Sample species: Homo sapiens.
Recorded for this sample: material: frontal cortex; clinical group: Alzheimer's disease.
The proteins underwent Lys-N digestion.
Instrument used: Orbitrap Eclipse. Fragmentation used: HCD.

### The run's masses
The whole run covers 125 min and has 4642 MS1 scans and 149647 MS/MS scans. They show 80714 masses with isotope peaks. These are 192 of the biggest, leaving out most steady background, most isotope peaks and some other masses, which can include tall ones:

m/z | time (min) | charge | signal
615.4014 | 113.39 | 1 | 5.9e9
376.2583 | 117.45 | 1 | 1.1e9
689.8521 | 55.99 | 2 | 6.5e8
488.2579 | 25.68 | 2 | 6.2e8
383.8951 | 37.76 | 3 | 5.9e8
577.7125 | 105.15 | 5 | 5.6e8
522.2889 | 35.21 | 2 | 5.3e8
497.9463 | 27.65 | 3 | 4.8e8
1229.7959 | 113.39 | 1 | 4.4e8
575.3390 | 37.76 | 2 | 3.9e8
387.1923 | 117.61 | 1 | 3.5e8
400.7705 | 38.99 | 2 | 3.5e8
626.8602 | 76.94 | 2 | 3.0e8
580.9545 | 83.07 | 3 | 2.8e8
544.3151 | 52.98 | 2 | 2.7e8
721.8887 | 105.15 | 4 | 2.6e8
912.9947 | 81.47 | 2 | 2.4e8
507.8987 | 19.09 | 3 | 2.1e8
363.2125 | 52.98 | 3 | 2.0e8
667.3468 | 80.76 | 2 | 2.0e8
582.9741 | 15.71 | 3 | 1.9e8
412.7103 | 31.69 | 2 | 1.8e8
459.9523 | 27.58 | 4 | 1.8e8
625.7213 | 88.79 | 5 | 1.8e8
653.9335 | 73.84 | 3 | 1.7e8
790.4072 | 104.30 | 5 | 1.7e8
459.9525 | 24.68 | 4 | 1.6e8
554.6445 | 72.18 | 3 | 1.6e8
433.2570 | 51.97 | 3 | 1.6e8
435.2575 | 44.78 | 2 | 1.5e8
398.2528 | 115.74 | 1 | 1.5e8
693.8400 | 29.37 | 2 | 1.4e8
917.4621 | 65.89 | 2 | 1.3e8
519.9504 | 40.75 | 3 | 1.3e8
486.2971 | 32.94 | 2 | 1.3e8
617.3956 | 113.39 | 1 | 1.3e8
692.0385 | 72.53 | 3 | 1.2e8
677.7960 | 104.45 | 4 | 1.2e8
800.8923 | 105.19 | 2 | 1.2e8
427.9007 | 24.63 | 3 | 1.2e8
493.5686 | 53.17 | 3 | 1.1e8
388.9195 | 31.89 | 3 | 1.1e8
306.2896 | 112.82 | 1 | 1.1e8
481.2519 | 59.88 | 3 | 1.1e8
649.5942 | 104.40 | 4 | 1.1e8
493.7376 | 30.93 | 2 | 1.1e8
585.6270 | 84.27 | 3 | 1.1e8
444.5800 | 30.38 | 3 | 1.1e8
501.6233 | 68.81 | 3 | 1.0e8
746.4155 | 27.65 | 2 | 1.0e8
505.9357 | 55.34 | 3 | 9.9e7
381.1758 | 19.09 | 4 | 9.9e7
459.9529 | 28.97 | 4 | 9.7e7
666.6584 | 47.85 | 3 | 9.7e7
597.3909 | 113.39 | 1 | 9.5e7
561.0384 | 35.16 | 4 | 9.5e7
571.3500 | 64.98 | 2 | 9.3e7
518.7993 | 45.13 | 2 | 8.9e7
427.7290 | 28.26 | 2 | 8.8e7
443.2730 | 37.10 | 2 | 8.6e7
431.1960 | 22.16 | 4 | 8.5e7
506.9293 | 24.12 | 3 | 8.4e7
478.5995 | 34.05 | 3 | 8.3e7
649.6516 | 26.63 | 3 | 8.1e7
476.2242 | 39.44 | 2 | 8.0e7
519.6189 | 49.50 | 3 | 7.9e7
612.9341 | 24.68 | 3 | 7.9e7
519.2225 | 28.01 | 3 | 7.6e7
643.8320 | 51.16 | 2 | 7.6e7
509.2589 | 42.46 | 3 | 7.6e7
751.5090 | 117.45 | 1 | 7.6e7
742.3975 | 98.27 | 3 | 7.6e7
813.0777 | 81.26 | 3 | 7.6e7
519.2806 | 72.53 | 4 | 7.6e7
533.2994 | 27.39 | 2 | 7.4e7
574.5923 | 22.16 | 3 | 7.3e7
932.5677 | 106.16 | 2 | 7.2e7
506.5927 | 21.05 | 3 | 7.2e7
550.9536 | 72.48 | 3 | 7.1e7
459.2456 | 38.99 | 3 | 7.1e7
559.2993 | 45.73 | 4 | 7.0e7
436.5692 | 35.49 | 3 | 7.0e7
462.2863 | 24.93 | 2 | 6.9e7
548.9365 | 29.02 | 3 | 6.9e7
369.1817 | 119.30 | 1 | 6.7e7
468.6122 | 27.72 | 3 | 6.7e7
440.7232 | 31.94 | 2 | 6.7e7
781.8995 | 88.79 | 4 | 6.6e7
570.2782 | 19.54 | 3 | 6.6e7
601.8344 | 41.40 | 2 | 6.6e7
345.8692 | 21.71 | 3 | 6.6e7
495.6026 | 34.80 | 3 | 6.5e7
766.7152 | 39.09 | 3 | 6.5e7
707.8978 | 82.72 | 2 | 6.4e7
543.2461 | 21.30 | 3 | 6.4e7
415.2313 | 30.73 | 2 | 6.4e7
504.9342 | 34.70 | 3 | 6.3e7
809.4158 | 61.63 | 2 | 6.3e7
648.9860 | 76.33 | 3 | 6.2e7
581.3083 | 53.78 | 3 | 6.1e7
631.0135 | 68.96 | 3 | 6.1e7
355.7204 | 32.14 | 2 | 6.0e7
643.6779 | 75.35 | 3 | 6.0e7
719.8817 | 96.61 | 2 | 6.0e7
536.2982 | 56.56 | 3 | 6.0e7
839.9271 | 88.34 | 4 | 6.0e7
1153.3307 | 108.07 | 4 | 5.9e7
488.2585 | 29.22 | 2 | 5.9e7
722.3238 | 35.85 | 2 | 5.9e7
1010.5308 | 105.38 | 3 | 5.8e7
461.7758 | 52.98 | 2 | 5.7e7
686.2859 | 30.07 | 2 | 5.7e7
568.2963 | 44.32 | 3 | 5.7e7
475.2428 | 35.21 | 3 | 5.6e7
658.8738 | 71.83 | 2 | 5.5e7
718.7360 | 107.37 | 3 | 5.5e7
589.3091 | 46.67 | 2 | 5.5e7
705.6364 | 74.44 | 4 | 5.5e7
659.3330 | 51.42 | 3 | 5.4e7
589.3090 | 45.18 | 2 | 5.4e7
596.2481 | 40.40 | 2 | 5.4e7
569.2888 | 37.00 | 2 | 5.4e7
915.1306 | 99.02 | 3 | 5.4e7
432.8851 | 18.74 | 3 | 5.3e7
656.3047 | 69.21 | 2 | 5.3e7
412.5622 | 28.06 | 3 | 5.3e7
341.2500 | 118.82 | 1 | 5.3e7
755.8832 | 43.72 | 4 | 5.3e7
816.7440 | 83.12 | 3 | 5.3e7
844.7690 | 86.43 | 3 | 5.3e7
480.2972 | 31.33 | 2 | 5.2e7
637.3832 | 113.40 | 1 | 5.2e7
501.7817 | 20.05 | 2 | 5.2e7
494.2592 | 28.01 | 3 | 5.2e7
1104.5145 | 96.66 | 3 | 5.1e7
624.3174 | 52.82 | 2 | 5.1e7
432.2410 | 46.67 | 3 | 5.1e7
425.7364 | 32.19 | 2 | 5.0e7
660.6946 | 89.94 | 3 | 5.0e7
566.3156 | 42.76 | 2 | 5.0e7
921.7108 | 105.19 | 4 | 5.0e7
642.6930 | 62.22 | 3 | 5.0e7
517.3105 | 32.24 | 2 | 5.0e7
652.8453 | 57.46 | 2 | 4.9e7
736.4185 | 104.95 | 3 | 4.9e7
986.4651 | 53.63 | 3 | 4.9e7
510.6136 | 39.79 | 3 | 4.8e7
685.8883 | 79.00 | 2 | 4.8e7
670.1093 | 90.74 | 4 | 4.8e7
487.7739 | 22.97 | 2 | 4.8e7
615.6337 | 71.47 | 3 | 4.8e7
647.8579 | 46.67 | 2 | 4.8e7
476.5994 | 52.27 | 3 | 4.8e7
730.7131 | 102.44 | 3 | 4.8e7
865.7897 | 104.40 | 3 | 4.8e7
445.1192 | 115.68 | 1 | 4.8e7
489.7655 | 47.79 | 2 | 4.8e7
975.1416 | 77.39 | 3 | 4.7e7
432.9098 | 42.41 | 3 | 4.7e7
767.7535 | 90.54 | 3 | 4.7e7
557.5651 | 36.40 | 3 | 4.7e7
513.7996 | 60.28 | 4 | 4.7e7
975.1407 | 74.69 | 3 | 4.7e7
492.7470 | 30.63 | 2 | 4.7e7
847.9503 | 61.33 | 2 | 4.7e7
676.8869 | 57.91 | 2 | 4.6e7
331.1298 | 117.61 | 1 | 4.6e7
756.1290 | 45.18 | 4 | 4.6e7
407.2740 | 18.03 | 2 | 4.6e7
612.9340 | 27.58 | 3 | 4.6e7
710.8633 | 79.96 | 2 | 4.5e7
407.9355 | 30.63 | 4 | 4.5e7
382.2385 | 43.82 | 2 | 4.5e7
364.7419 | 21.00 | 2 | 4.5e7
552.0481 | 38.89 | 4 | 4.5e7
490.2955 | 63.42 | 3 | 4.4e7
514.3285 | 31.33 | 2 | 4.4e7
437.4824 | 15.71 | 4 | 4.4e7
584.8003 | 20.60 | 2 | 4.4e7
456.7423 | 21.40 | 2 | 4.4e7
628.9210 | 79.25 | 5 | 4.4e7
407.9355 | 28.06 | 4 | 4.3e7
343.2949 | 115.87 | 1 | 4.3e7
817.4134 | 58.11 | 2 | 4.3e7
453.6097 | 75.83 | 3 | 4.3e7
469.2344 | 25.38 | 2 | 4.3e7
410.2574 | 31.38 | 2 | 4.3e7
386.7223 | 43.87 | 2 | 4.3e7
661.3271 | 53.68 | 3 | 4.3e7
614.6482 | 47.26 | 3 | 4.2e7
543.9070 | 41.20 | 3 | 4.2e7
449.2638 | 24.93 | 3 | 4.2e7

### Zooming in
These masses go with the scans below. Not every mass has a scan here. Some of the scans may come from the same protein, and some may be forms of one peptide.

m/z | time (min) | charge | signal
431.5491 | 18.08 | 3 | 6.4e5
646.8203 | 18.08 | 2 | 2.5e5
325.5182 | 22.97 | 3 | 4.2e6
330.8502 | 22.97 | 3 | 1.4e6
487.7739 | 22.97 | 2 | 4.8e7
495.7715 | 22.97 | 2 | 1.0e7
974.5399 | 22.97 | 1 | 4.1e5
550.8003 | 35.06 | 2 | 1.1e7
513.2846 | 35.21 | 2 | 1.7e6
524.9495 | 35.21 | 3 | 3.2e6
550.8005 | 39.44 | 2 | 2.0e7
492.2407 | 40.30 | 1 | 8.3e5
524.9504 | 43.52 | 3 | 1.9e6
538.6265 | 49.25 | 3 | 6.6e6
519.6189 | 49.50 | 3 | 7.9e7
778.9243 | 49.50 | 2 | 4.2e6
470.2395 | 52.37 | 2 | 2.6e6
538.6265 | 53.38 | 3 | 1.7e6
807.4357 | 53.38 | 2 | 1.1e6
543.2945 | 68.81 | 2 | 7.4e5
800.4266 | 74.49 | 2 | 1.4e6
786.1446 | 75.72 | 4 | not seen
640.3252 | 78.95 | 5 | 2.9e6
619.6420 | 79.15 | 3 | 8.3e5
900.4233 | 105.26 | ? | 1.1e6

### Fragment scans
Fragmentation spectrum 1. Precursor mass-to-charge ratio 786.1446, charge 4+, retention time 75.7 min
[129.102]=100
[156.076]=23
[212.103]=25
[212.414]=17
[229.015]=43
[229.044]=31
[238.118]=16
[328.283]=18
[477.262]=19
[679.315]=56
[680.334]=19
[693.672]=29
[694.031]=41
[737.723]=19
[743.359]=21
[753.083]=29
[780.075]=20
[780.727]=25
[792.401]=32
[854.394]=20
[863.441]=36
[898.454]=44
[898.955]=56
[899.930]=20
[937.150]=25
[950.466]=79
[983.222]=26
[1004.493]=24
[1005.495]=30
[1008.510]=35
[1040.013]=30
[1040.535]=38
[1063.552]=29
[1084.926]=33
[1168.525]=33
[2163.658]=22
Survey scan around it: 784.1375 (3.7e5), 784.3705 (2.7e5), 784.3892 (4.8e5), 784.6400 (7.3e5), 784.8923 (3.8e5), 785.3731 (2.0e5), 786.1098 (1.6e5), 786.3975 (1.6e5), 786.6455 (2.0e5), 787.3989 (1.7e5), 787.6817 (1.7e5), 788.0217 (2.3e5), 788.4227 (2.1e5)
Labelled peaks: 129.102 (b2 2+), 156.076 (y1), 477.262 (y4), 679.315 (y6), 693.672 (b20 3+), 792.401 (y7), 863.441 (y8), 898.454 (b17 2+), 898.955 (b17 2+ 13C), 950.466 (y9), 1004.493 (b19 2+), 1040.013 (b20 2+), 1063.552 (y10)
Proposed peptide: KKVADALTNAVAHVDDM(ox)PN(deam)ALSALSDLHAH
Confidence in the match: possible
Also possible: KKVADALTN(deam)AVAHVDDM(ox)PNALSALSDLHAH (unlikely)
Protein: Hemoglobin subunit alpha (HBA1, P69905) (or a close relative), if the peptide is right

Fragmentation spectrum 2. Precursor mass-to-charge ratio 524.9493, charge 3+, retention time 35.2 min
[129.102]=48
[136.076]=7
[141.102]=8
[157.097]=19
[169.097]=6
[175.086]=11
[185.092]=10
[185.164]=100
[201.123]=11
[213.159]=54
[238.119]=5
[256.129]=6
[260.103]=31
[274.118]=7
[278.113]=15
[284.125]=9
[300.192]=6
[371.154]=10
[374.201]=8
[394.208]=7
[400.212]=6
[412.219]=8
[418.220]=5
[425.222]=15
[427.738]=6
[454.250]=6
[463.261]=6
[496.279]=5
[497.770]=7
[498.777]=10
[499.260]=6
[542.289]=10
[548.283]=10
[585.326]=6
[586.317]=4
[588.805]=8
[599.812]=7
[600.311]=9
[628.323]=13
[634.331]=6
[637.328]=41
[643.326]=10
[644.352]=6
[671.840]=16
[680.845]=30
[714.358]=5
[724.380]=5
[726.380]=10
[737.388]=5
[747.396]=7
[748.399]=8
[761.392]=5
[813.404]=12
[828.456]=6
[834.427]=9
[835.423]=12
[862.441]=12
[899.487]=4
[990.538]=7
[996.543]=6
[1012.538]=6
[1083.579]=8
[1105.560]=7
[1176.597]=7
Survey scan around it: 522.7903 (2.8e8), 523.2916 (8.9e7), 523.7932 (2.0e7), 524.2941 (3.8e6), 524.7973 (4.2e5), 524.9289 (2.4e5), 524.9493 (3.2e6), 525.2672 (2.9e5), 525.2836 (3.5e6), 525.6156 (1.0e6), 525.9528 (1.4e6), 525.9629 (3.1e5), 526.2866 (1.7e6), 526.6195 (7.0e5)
Labelled peaks: 141.102 (PA-CO internal), 157.097 (SP-CO internal), 169.097 (PA internal), 185.092 (SP internal), 185.164 (a2), 201.123 (LS internal), 213.159 (b2), 238.119 (SPA-H2O internal), 256.129 (SPA internal), 260.103 (y2-H2O), 274.118 (AW(ox) internal), 278.113 (y2), 284.125 (PAD internal), 300.192 (b3), 371.154 (SPAD internal), 412.219 (PADK internal), 425.222 (y12 3+), 548.283 (y5), 588.805 (y11 2+), 628.323 (y12-H2O 2+), 637.328 (y12 2+), 671.840 (y13-H2O 2+), 680.845 (y13 2+), 737.388 (y14 2+), 761.392 (y7), 862.441 (y8), 990.538 (y9), 1105.560 (y10), 1176.597 (y11)
Proposed peptide: VLSPADKTNVKAAW(ox)G
Confidence in the match: likely
Protein: Hemoglobin subunit alpha (HBA1, P69905) (or a close relative), if the peptide is right

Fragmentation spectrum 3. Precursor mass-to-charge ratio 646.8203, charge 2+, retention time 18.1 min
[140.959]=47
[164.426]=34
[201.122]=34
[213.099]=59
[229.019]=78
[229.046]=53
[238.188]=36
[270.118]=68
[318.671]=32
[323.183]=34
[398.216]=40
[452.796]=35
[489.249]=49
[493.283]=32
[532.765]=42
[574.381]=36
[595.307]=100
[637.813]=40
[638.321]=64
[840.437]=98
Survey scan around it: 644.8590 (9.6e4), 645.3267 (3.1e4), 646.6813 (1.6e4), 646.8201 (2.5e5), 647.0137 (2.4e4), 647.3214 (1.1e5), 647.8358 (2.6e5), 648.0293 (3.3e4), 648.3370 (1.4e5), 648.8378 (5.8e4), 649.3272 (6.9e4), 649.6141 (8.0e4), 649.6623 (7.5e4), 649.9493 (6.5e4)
Labelled peaks: 201.122 (a2), 213.099 (y2), 270.118 (y3), 323.183 (KGH internal), 398.216 (y4), 489.249 (y10 2+), 532.765 (y11 2+), 637.813 (precursor-H2O 2+), 840.437 (y9)
Proposed peptide: DLSHGSAQVKGHG
Confidence in the match: confident
Protein: Hemoglobin subunit alpha (HBA1, P69905) (or a close relative)

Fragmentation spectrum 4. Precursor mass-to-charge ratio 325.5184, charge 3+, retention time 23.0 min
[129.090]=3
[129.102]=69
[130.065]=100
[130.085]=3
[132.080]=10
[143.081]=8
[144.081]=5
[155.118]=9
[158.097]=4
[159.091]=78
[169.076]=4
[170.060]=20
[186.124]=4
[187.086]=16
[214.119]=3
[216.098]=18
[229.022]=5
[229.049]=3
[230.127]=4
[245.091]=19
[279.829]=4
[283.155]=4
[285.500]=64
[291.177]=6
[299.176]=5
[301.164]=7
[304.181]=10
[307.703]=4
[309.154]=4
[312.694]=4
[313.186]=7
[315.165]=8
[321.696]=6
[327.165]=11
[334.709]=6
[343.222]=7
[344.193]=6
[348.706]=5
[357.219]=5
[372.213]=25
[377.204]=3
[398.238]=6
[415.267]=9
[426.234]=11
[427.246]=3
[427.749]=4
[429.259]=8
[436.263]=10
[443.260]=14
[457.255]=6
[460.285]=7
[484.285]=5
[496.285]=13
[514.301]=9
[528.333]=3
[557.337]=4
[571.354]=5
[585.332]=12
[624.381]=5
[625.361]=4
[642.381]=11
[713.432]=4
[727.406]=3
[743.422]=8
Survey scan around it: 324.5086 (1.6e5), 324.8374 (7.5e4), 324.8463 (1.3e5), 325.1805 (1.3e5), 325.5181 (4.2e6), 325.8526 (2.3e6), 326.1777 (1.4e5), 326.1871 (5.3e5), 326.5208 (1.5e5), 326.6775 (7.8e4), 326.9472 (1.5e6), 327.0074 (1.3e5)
Labelled peaks: 159.091 (immonium W), 312.694 (b6-H2O 2+), 313.186 (b6-NH3 2+), 315.165 (TNV internal), 321.696 (b6 2+), 327.165 (b3-NH3), 344.193 (b3), 348.706 (b7-NH3 2+), 357.219 (b7 2+), 415.267 (a4), 426.234 (b4-NH3), 443.260 (b4), 457.255 (KAAW internal), 571.354 (b5), 624.381 (b6-H2O), 625.361 (b6-NH3), 642.381 (b6), 713.432 (b7)
Proposed peptide: KTNVKAAWG
Confidence in the match: confident
Protein: Hemoglobin subunit alpha (HBA1, P69905) (or a close relative)

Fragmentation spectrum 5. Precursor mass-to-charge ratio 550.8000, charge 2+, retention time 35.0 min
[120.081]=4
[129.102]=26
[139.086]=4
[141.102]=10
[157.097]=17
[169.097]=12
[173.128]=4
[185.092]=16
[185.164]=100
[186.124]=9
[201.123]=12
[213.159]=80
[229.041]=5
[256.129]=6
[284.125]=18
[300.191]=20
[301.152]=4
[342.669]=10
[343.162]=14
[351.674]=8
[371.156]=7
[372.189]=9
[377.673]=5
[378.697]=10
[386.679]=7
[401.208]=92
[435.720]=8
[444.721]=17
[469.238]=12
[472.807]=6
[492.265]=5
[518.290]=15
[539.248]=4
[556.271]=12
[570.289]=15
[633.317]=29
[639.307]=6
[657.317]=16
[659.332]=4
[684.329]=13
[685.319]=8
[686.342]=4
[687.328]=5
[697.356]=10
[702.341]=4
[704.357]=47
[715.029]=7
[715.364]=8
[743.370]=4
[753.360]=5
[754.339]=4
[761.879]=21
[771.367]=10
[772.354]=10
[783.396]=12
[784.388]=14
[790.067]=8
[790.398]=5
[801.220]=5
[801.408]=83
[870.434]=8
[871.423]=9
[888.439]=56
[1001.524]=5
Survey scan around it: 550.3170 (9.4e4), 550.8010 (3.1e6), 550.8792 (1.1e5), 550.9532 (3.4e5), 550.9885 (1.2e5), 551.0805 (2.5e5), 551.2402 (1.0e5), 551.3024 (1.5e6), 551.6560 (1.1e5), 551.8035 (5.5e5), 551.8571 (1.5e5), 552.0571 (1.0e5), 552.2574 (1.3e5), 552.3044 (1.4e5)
Labelled peaks: 141.102 (PA-CO internal), 157.097 (SP-CO internal), 169.097 (PA internal), 173.128 (LS-CO internal), 185.092 (SP internal), 185.164 (a2), 201.123 (LS internal), 213.159 (b2), 256.129 (SPA internal), 284.125 (PAD internal), 300.191 (b3), 301.152 (DK(cam) internal), 371.156 (SPAD internal), 372.189 (ADK(cam) internal), 401.208 (y7 2+), 435.720 (y8-H2O 2+), 444.721 (y8 2+), 469.238 (PADK(cam) internal), 492.265 (b9 2+), 518.290 (y4), 570.289 (PADK(cam)T internal), 633.317 (y5), 684.329 (PADK(cam)TN internal), 686.342 (y6-H2O), 687.328 (y6-NH3), 704.357 (y6), 783.396 (y7-H2O), 784.388 (y7-NH3), 801.408 (y7), 870.434 (y8-H2O), 888.439 (y8), 1001.524 (y9)
Proposed peptide: VLSPADK(cam)TNV
Confidence in the match: likely
Protein: Hemoglobin subunit alpha (HBA1, P69905) (or a close relative), if the peptide is right

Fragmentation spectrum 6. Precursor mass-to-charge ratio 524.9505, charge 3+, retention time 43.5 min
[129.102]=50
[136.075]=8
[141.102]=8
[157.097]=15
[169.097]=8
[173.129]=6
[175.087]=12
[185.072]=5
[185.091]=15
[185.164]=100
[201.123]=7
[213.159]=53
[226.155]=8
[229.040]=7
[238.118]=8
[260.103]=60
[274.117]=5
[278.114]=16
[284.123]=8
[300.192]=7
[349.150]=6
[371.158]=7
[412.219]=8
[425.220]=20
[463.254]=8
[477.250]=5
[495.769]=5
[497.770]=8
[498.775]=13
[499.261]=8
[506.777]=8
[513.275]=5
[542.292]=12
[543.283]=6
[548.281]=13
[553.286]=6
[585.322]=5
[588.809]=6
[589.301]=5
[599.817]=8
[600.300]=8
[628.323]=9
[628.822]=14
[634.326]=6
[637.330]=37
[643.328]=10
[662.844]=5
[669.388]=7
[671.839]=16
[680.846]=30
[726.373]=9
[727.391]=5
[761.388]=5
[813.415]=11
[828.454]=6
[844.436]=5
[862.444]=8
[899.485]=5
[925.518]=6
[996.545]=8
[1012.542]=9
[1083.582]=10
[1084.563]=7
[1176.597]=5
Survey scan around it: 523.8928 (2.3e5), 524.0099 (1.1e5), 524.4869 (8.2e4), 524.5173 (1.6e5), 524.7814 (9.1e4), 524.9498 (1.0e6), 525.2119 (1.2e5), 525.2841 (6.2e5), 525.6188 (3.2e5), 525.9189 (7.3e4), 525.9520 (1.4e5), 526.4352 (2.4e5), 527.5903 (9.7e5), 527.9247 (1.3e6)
Labelled peaks: 141.102 (PA-CO internal), 157.097 (SP-CO internal), 169.097 (PA internal), 173.129 (LS-CO internal), 185.091 (SP internal), 185.164 (a2), 201.123 (LS internal), 213.159 (b2), 260.103 (y2-H2O), 274.117 (AW(ox) internal), 278.114 (y2), 284.123 (PAD internal), 300.192 (b3), 349.150 (y3), 371.158 (SPAD internal), 412.219 (PADK internal), 425.220 (y12 3+), 495.769 (y9 2+), 513.275 (b10 2+), 548.281 (y5), 553.286 (y10 2+), 588.809 (y11 2+), 628.323 (y12-H2O 2+), 628.822 (y12-NH3 2+), 637.330 (y12 2+), 671.839 (y13-H2O 2+), 680.846 (y13 2+), 761.388 (y7), 844.436 (y8-H2O), 862.444 (y8), 1176.597 (y11)
Proposed peptide: VLSPADKTNVKAAW(ox)G
Confidence in the match: likely
Protein: Hemoglobin subunit alpha (HBA1, P69905) (or a close relative), if the peptide is right

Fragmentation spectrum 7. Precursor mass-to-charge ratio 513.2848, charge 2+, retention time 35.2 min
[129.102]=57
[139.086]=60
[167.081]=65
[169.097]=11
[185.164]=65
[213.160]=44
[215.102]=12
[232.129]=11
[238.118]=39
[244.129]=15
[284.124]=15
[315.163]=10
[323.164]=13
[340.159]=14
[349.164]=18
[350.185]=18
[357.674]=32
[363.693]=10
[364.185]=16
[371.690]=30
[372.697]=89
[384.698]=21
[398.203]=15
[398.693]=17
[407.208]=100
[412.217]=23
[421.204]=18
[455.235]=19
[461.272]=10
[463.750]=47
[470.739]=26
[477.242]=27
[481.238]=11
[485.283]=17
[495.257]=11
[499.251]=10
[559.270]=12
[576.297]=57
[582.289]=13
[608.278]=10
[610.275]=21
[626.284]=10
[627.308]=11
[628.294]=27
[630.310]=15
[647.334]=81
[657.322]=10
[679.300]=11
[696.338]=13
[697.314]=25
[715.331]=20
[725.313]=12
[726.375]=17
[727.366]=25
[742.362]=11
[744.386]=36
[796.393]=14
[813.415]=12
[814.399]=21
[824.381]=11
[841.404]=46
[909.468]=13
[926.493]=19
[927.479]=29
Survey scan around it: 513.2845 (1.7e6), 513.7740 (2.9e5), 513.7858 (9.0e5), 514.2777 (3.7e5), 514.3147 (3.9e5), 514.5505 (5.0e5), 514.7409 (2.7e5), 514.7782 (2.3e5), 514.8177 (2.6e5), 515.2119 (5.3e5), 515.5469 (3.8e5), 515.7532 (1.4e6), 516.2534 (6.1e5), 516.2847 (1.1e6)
Labelled peaks: 139.086 (S(-h2o)P-CO internal), 167.081 (S(-h2o)P internal), 169.097 (PA internal), 185.164 (a2), 213.160 (b2), 215.102 (y2-NH3), 232.129 (y2), 238.118 (S(-h2o)PA internal), 244.129 (DK internal), 284.124 (PAD internal), 315.163 (y3-H2O), 363.693 (y7-H2O 2+), 364.185 (y7-NH3 2+), 372.697 (y7 2+), 398.203 (y8-H2O 2+), 398.693 (y8-NH3 2+), 407.208 (y8 2+), 412.217 (PADK internal), 455.235 (y9-NH3 2+), 461.272 (y4), 463.750 (y9 2+), 559.270 (y5-NH3), 576.297 (y5), 627.308 (PADKTN internal), 630.310 (y6-NH3), 647.334 (y6), 726.375 (y7-H2O), 727.366 (y7-NH3), 744.386 (y7), 813.415 (y8), 909.468 (y9-NH3), 926.493 (y9)
Proposed peptide: VLS(-h2o)PADKTNV
Confidence in the match: probable
Protein: Hemoglobin subunit alpha (HBA1, P69905) (or a close relative)

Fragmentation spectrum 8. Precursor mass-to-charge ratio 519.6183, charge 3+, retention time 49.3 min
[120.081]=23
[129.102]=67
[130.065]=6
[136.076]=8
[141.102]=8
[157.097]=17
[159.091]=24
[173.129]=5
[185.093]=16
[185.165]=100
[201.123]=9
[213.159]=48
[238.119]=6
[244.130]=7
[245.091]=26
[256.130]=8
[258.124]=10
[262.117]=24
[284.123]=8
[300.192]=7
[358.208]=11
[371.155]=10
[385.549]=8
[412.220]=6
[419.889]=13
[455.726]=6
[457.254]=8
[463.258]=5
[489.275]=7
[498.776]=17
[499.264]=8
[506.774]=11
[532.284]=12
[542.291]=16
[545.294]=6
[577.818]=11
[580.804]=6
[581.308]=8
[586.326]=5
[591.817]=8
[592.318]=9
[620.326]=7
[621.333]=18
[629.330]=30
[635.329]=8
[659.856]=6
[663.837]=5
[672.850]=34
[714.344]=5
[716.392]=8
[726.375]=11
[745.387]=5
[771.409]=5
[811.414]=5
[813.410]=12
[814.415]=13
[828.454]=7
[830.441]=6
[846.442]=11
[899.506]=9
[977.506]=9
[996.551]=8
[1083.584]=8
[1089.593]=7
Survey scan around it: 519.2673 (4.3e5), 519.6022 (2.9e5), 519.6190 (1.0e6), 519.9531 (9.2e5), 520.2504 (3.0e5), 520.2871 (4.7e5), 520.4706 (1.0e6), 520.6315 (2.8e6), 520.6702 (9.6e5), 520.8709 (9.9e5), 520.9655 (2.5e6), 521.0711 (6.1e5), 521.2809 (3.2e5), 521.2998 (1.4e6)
Labelled peaks: 159.091 (immonium W), 185.165 (a2), 213.159 (b2), 238.119 (SPA-H2O internal), 256.130 (SPA internal), 262.117 (y2), 284.123 (PAD internal), 300.192 (b3), 371.155 (SPAD internal), 412.220 (PADK internal), 419.889 (y12 3+), 457.254 (KAAW internal), 532.284 (y5), 545.294 (y10 2+), 580.804 (y11 2+), 581.308 (y11 2+ 13C), 620.326 (y12-H2O 2+), 629.330 (y12 2+), 663.837 (y13-H2O 2+), 672.850 (y13 2+), 745.387 (y7), 846.442 (y8)
Proposed peptide: VLSPADKTNVKAAWG
Confidence in the match: confident
Protein: Hemoglobin subunit alpha (HBA1, P69905) (or a close relative)

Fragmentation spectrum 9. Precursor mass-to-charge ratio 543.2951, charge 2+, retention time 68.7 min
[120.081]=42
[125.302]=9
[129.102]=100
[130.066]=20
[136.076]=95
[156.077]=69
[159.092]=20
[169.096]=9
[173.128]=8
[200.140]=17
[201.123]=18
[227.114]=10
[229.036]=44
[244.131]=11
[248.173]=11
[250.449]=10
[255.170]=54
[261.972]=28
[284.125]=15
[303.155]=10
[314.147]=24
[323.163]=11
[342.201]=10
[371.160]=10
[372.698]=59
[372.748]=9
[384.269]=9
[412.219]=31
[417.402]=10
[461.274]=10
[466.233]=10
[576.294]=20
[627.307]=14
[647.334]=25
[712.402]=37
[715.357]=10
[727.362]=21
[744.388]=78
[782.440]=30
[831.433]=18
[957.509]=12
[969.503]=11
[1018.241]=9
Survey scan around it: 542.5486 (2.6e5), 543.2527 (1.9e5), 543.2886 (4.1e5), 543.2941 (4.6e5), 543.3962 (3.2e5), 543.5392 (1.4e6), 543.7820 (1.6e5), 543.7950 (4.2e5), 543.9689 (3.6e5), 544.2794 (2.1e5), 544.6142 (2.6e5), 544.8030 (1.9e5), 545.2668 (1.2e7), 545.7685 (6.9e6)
Compared with scan 7, the neutral mass is about 60.02 Da heavier. The peaks in common include scan 7's y4, y5, y6, y7 and y7 2+.
Labelled peaks: 255.170 (b2), 284.125 (PAD internal), 342.201 (b3), 372.698 (y7 2+), 412.219 (PADK internal), 461.274 (y4), 576.294 (y5), 627.307 (PADKTN internal), 647.334 (y6), 727.362 (y7-NH3), 744.388 (y7), 831.433 (y8)
Proposed peptide: (ac)-VLSPADKTNV
Confidence in the match: confident
Protein: Hemoglobin subunit alpha (HBA1, P69905) (or a close relative)

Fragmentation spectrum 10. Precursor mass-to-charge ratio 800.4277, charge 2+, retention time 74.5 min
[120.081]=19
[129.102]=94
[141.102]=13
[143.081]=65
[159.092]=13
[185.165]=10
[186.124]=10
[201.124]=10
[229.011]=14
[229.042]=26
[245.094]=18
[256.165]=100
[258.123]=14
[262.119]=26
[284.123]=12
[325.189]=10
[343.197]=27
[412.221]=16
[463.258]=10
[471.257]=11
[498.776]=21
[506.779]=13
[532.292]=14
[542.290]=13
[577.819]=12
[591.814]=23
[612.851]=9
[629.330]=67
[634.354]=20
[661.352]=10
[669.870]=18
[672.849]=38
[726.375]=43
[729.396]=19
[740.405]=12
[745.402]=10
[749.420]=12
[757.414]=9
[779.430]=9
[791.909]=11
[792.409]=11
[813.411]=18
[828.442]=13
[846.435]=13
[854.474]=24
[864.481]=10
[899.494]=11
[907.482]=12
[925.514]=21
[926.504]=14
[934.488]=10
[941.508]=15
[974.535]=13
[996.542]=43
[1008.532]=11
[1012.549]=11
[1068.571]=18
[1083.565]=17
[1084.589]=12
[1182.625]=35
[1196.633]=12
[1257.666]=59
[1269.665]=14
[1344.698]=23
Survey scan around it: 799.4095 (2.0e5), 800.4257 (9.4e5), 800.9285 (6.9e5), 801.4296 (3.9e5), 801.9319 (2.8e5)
Against scan 8, this peptide measures about 43.01 Da heavier. Shared peaks include that scan's y2, y5, y7, y8, y12 2+ and y13 2+. Shifted by that mass: scan 8's b2 to 256.165, b3 to 343.197.
Labelled peaks: 143.081 (b1), 159.092 (immonium W), 201.124 (LS internal), 256.165 (b2), 258.123 (AW internal), 262.119 (y2), 284.123 (PAD internal), 325.189 (b3-H2O), 343.197 (b3), 412.221 (PADK internal), 532.292 (y5), 629.330 (y12 2+), 634.354 (b12 2+), 661.352 (b13-NH3 2+), 669.870 (b13 2+), 672.849 (y13 2+), 729.396 (y14 2+), 745.402 (y7), 791.909 (precursor-NH3 2+), 792.409 (precursor-NH3 2+ 13C), 828.442 (y8-H2O), 846.435 (y8), 974.535 (y9), 1068.571 (b10), 1257.666 (y12), 1344.698 (y13)
Proposed peptide: (carb)-VLSPADKTNVKAAWG
Confidence in the match: probable
Protein: Hemoglobin subunit alpha (HBA1, P69905) (or a close relative)

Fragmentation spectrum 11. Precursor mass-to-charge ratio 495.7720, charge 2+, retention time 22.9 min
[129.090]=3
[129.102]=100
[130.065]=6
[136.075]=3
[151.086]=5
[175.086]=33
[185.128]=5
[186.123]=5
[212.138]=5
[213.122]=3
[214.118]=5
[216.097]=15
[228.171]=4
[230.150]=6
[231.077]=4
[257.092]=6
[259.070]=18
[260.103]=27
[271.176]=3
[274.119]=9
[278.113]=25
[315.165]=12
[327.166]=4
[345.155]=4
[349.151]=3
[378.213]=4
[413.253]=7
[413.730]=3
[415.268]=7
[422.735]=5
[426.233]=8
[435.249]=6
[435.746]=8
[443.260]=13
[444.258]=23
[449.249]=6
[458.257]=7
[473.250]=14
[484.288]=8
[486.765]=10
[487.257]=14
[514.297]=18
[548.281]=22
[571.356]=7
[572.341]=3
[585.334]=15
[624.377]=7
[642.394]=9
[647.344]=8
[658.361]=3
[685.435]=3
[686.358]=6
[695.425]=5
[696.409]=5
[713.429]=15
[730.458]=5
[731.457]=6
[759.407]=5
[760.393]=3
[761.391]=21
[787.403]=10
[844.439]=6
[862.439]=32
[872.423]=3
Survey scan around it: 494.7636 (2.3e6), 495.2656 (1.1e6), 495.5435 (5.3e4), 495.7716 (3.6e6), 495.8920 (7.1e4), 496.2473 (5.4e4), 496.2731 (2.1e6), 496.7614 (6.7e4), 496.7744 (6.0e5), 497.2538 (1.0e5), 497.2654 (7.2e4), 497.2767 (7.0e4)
Relative to scan 4, this peptide measures about 16.00 Da heavier. Shared peaks include that scan's b4, b5, b6 and b7.
Labelled peaks: 212.138 (b2-H2O), 213.122 (b2-NH3), 230.150 (b2), 260.103 (y2-H2O), 271.176 (KAA internal), 278.113 (y2), 315.165 (TNV internal), 327.166 (b3-NH3), 345.155 (AAW(ox) internal), 349.151 (y3), 413.253 (NVKA internal), 415.268 (a4), 426.233 (b4-NH3), 443.260 (b4), 449.249 (b8-H2O 2+), 458.257 (b8 2+), 473.250 (KAAW(ox) internal), 486.765 (precursor-H2O 2+), 487.257 (precursor-NH3 2+), 548.281 (y5), 571.356 (b5), 624.377 (b6-H2O), 642.394 (b6), 647.344 (y6), 685.435 (a7), 695.425 (b7-H2O), 696.409 (b7-NH3), 713.429 (b7), 761.391 (y7), 844.439 (y8-H2O), 862.439 (y8)
Proposed peptide: KTNVKAAW(ox)G
Confidence in the match: probable
Protein: Hemoglobin subunit alpha (HBA1, P69905) (or a close relative)

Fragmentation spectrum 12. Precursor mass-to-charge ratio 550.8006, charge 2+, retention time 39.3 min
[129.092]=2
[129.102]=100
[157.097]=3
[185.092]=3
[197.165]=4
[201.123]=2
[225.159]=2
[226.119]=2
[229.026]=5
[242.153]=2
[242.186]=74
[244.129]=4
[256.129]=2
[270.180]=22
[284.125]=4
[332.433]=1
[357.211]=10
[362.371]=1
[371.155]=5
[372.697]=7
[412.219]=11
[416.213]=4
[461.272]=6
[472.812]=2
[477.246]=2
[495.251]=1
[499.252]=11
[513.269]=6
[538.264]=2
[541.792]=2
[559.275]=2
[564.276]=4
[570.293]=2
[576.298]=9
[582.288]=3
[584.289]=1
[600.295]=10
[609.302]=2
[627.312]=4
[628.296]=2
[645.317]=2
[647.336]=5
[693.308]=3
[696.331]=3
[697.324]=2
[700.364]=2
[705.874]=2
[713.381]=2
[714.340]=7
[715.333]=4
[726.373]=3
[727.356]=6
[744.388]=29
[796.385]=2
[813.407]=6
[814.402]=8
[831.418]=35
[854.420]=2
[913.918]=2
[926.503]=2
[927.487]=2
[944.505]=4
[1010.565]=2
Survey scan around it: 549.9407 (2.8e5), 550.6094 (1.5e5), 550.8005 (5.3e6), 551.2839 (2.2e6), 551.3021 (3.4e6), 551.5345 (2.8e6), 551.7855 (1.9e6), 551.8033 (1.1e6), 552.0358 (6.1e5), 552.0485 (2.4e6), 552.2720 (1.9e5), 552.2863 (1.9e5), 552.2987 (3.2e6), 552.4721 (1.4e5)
Compared with scan 9, this peptide measures about 15.01 Da heavier. Shared peaks include that scan's y4, y5, y6, y7, y7 2+ and y8. Moved by the same mass: that scan's b2 to 270.180, b3 to 357.211.
Labelled peaks: 129.102 (a1), 157.097 (b1), 185.092 (SP internal), 201.123 (LS internal), 242.186 (a2), 244.129 (DK internal), 256.129 (SPA internal), 270.180 (b2), 284.125 (PAD internal), 357.211 (b3), 371.155 (SPAD internal), 372.697 (y7 2+), 412.219 (PADK internal), 416.213 (y8 2+), 461.272 (y4), 513.269 (PADKT internal), 541.792 (precursor-H2O 2+), 559.275 (y5-NH3), 576.298 (y5), 627.312 (PADKTN internal), 647.336 (y6), 726.373 (y7-H2O), 727.356 (y7-NH3), 744.388 (y7), 813.407 (y8-H2O), 831.418 (y8), 944.505 (y9)
Proposed peptide: (cam)-VLSPADKTNV
Confidence in the match: probable
Protein: Hemoglobin subunit alpha (HBA1, P69905) (or a close relative)

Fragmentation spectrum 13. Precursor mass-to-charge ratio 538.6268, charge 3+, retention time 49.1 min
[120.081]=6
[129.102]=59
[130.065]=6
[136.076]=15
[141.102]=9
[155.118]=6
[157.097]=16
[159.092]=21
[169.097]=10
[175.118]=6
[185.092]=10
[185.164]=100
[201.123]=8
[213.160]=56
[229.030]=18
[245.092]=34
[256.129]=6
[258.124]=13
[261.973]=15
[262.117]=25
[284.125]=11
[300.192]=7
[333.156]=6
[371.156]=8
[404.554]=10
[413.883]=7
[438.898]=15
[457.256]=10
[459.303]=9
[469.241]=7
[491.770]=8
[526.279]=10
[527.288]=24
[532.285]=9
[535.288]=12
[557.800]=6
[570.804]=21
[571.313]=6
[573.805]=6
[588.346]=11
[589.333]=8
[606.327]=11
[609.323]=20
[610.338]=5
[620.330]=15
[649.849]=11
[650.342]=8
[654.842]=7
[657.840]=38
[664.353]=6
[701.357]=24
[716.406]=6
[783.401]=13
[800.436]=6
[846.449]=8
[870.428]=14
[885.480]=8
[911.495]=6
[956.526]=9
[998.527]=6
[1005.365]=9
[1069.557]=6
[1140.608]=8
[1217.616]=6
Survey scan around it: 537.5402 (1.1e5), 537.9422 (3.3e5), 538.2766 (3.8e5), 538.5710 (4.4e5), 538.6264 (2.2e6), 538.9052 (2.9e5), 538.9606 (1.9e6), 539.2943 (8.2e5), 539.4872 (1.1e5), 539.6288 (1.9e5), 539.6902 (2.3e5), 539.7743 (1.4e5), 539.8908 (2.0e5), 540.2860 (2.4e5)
Labelled peaks: 159.092 (immonium W), 185.164 (a2), 213.160 (b2), 256.129 (SPA internal), 262.117 (y2), 300.192 (b3), 333.156 (y3), 438.898 (y12 3+), 457.256 (KAAW internal), 469.241 (PAD(cam)K internal), 532.285 (y5), 573.805 (y10 2+), 609.323 (y11 2+), 657.840 (y12 2+), 701.357 (y13 2+), 846.449 (y8), 956.526 (y9-H2O), 1217.616 (y11)
Proposed peptide: VLSPAD(cam)KTNVKAAWG
Confidence in the match: possible
Also possible: VLSPADK(cam)TNVKAAWG (unlikely)
Protein: Hemoglobin subunit alpha (HBA1, P69905) (or a close relative), if the peptide is right

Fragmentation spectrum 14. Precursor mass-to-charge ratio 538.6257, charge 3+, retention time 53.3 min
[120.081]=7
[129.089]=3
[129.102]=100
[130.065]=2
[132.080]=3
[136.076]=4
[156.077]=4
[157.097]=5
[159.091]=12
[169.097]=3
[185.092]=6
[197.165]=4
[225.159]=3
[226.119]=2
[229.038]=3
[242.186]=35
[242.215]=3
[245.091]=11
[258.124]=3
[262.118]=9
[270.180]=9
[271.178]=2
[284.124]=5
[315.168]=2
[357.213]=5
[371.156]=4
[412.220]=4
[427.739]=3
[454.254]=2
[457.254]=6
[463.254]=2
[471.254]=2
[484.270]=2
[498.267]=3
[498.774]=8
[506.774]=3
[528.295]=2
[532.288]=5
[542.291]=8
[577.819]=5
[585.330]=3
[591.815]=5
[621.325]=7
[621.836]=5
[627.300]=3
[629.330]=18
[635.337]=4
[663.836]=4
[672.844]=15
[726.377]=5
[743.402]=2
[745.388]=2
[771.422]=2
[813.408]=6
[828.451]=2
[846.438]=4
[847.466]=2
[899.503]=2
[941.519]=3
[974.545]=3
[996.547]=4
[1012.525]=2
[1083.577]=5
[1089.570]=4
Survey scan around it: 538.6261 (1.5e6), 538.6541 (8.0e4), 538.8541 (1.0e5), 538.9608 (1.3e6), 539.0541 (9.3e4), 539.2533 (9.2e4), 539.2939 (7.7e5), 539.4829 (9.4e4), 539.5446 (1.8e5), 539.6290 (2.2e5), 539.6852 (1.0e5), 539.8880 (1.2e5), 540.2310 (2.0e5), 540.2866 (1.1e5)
Relative to scan 8, the neutral mass is about 57.02 Da heavier. Recurring here: scan 8's y2, y5, y7, y8, y12 2+ and y13 2+. Shifted by that mass: that scan's b2 to 270.180, b3 to 357.213.
Labelled peaks: 129.102 (a1), 157.097 (b1), 159.091 (immonium W), 169.097 (PA internal), 185.092 (SP internal), 242.186 (a2), 258.124 (AW internal), 262.118 (y2), 270.180 (b2), 271.178 (KAA internal), 284.124 (PAD internal), 315.168 (ADK internal), 357.213 (b3), 371.156 (SPAD internal), 412.220 (PADK internal), 457.254 (KAAW internal), 532.288 (y5), 629.330 (y12 2+), 663.836 (y13-H2O 2+), 672.844 (y13 2+), 745.388 (y7), 846.438 (y8), 974.545 (y9), 1089.570 (y10)
Proposed peptide: (cam)-VLSPADKTNVKAAWG
Confidence in the match: probable
Protein: Hemoglobin subunit alpha (HBA1, P69905) (or a close relative)

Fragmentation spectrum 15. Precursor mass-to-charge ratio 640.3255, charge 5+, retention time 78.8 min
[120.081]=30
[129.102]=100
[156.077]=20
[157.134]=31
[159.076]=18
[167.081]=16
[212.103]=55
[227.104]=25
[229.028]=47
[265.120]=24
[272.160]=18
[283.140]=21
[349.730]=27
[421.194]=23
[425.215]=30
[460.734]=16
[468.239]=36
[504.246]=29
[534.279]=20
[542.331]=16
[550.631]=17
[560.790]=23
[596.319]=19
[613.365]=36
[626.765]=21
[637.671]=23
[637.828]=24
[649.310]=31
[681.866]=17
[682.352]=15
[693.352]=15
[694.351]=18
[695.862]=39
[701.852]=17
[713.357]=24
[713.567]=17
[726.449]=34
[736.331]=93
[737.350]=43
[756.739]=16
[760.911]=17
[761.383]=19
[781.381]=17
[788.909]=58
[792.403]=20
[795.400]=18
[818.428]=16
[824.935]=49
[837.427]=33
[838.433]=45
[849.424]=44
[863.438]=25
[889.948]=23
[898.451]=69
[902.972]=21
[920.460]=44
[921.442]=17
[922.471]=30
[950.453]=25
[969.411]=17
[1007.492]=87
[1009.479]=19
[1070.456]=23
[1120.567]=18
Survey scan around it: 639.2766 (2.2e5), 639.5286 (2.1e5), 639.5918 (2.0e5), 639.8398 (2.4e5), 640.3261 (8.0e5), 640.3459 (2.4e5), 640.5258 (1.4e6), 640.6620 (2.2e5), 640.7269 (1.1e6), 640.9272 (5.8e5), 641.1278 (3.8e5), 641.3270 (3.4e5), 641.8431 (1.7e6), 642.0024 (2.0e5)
Labelled peaks: 129.102 (b2 2+), 156.077 (y1), 159.076 (SA internal), 212.103 (PN internal), 272.160 (ALS internal), 283.140 (PNA internal), 421.194 (y3), 425.215 (y7 2+), 460.734 (y8 2+), 468.239 (y13 3+), 504.246 (y9 2+), 534.279 (y4), 542.331 (b5), 560.790 (y10 2+), 596.319 (y11 2+), 613.365 (b6), 649.310 (y5), 693.352 (b20 3+), 701.852 (y13 2+), 726.449 (b7), 736.331 (y6), 824.935 (b16 2+), 849.424 (y7), 889.948 (b17-NH3 2+), 898.451 (b17 2+), 920.460 (y8), 1007.492 (y9), 1120.567 (y10)
Proposed peptide: KKVADALTNAVAHVDDM(ox)PNALSALSDLH(cam)AH
Confidence in the match: possible
Also possible: KKVADALTNAVAHVDDM(ox)PNALSALSDLHAH(cam) (unlikely)
Protein: Hemoglobin subunit alpha (HBA1, P69905) (or a close relative), if the peptide is right

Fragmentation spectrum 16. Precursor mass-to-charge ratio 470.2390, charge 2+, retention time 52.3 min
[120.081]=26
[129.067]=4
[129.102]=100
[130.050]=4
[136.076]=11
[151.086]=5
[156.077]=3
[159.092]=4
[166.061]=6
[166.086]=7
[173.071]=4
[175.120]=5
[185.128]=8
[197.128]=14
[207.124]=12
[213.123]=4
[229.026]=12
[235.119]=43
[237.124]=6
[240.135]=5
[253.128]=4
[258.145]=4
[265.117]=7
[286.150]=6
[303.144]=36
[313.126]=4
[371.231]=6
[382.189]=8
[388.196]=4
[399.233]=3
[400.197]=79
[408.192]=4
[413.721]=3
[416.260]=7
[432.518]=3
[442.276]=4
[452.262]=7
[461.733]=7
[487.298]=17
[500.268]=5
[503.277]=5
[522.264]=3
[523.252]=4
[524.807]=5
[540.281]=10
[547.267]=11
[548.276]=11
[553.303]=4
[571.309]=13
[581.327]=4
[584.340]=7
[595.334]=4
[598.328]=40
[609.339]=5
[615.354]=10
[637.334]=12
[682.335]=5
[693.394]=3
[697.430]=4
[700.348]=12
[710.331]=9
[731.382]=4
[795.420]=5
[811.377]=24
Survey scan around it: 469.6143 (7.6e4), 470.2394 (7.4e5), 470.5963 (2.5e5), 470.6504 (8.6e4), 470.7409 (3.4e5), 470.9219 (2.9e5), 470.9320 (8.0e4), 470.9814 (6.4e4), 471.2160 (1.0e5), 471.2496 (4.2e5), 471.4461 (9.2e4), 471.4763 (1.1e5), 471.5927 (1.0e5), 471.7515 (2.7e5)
Labelled peaks: 120.081 (immonium F), 136.076 (immonium Y), 166.086 (y1), 213.123 (b2-NH3), 303.144 (y2), 382.189 (y3-H2O), 400.197 (y3), 408.192 (YFP internal), 523.252 (b4-NH3), 540.281 (b4), 547.267 (y4), 609.339 (a5), 637.334 (b5), 710.331 (y5), 811.377 (y6)
Proposed peptide: KTYFPHF
Confidence in the match: confident
Protein: Hemoglobin subunit alpha (HBA1, P69905) (or a close relative)

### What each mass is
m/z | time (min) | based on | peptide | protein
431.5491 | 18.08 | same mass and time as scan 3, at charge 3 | DLSHGSAQVKGHG | HBA1 (or a close relative)
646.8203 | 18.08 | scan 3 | DLSHGSAQVKGHG | HBA1 (or a close relative)
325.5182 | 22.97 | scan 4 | KTNVKAAWG | HBA1 (or a close relative)
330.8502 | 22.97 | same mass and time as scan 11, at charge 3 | KTNVKAAW(ox)G | HBA1 (or a close relative)
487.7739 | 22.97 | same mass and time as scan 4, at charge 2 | KTNVKAAWG | HBA1 (or a close relative)
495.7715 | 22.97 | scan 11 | KTNVKAAW(ox)G | HBA1 (or a close relative)
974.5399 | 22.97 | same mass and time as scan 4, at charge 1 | KTNVKAAWG | HBA1 (or a close relative)
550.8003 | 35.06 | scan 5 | VLSPADK(cam)TNV (uncertain) | HBA1 (or a close relative), if the peptide is right
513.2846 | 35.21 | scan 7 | VLS(-h2o)PADKTNV | HBA1 (or a close relative)
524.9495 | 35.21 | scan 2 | VLSPADKTNVKAAW(ox)G (uncertain) | HBA1 (or a close relative), if the peptide is right
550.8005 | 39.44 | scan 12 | (cam)-VLSPADKTNV | HBA1 (or a close relative)
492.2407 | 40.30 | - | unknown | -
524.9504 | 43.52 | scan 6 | VLSPADKTNVKAAW(ox)G (uncertain) | HBA1 (or a close relative), if the peptide is right
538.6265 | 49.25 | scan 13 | VLSPAD(cam)KTNVKAAWG (only a guess) | HBA1 (or a close relative), if the peptide is right
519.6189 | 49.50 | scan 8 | VLSPADKTNVKAAWG | HBA1 (or a close relative)
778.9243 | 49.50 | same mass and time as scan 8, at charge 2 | VLSPADKTNVKAAWG | HBA1 (or a close relative)
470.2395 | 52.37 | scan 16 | KTYFPHF | HBA1 (or a close relative)
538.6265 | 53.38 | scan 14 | (cam)-VLSPADKTNVKAAWG | HBA1 (or a close relative)
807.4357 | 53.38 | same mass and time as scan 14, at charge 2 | (cam)-VLSPADKTNVKAAWG | HBA1 (or a close relative)
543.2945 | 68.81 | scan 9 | (ac)-VLSPADKTNV | HBA1 (or a close relative)
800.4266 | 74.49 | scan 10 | (carb)-VLSPADKTNVKAAWG | HBA1 (or a close relative)
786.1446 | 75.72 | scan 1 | KKVADALTNAVAHVDDM(ox)PN(deam)ALSALSDLHAH (only a guess) | HBA1 (or a close relative), if the peptide is right
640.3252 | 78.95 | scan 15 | KKVADALTNAVAHVDDM(ox)PNALSALSDLH(cam)AH (uncertain) | HBA1 (or a close relative), if the peptide is right
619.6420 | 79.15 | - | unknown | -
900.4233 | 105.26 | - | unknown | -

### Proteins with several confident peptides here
- Scans 3, 4, 7, 8, 9, 10, 11, 12, 14 and 16: 5 peptides of Hemoglobin subunit alpha (HBA1, P69905). These scans cover residues 2-16 and 41-60 of its 142 residues. 1 of the peptides could also come from a close relative. Scans 1, 2, 5, 6, 13 and 15 may belong here too.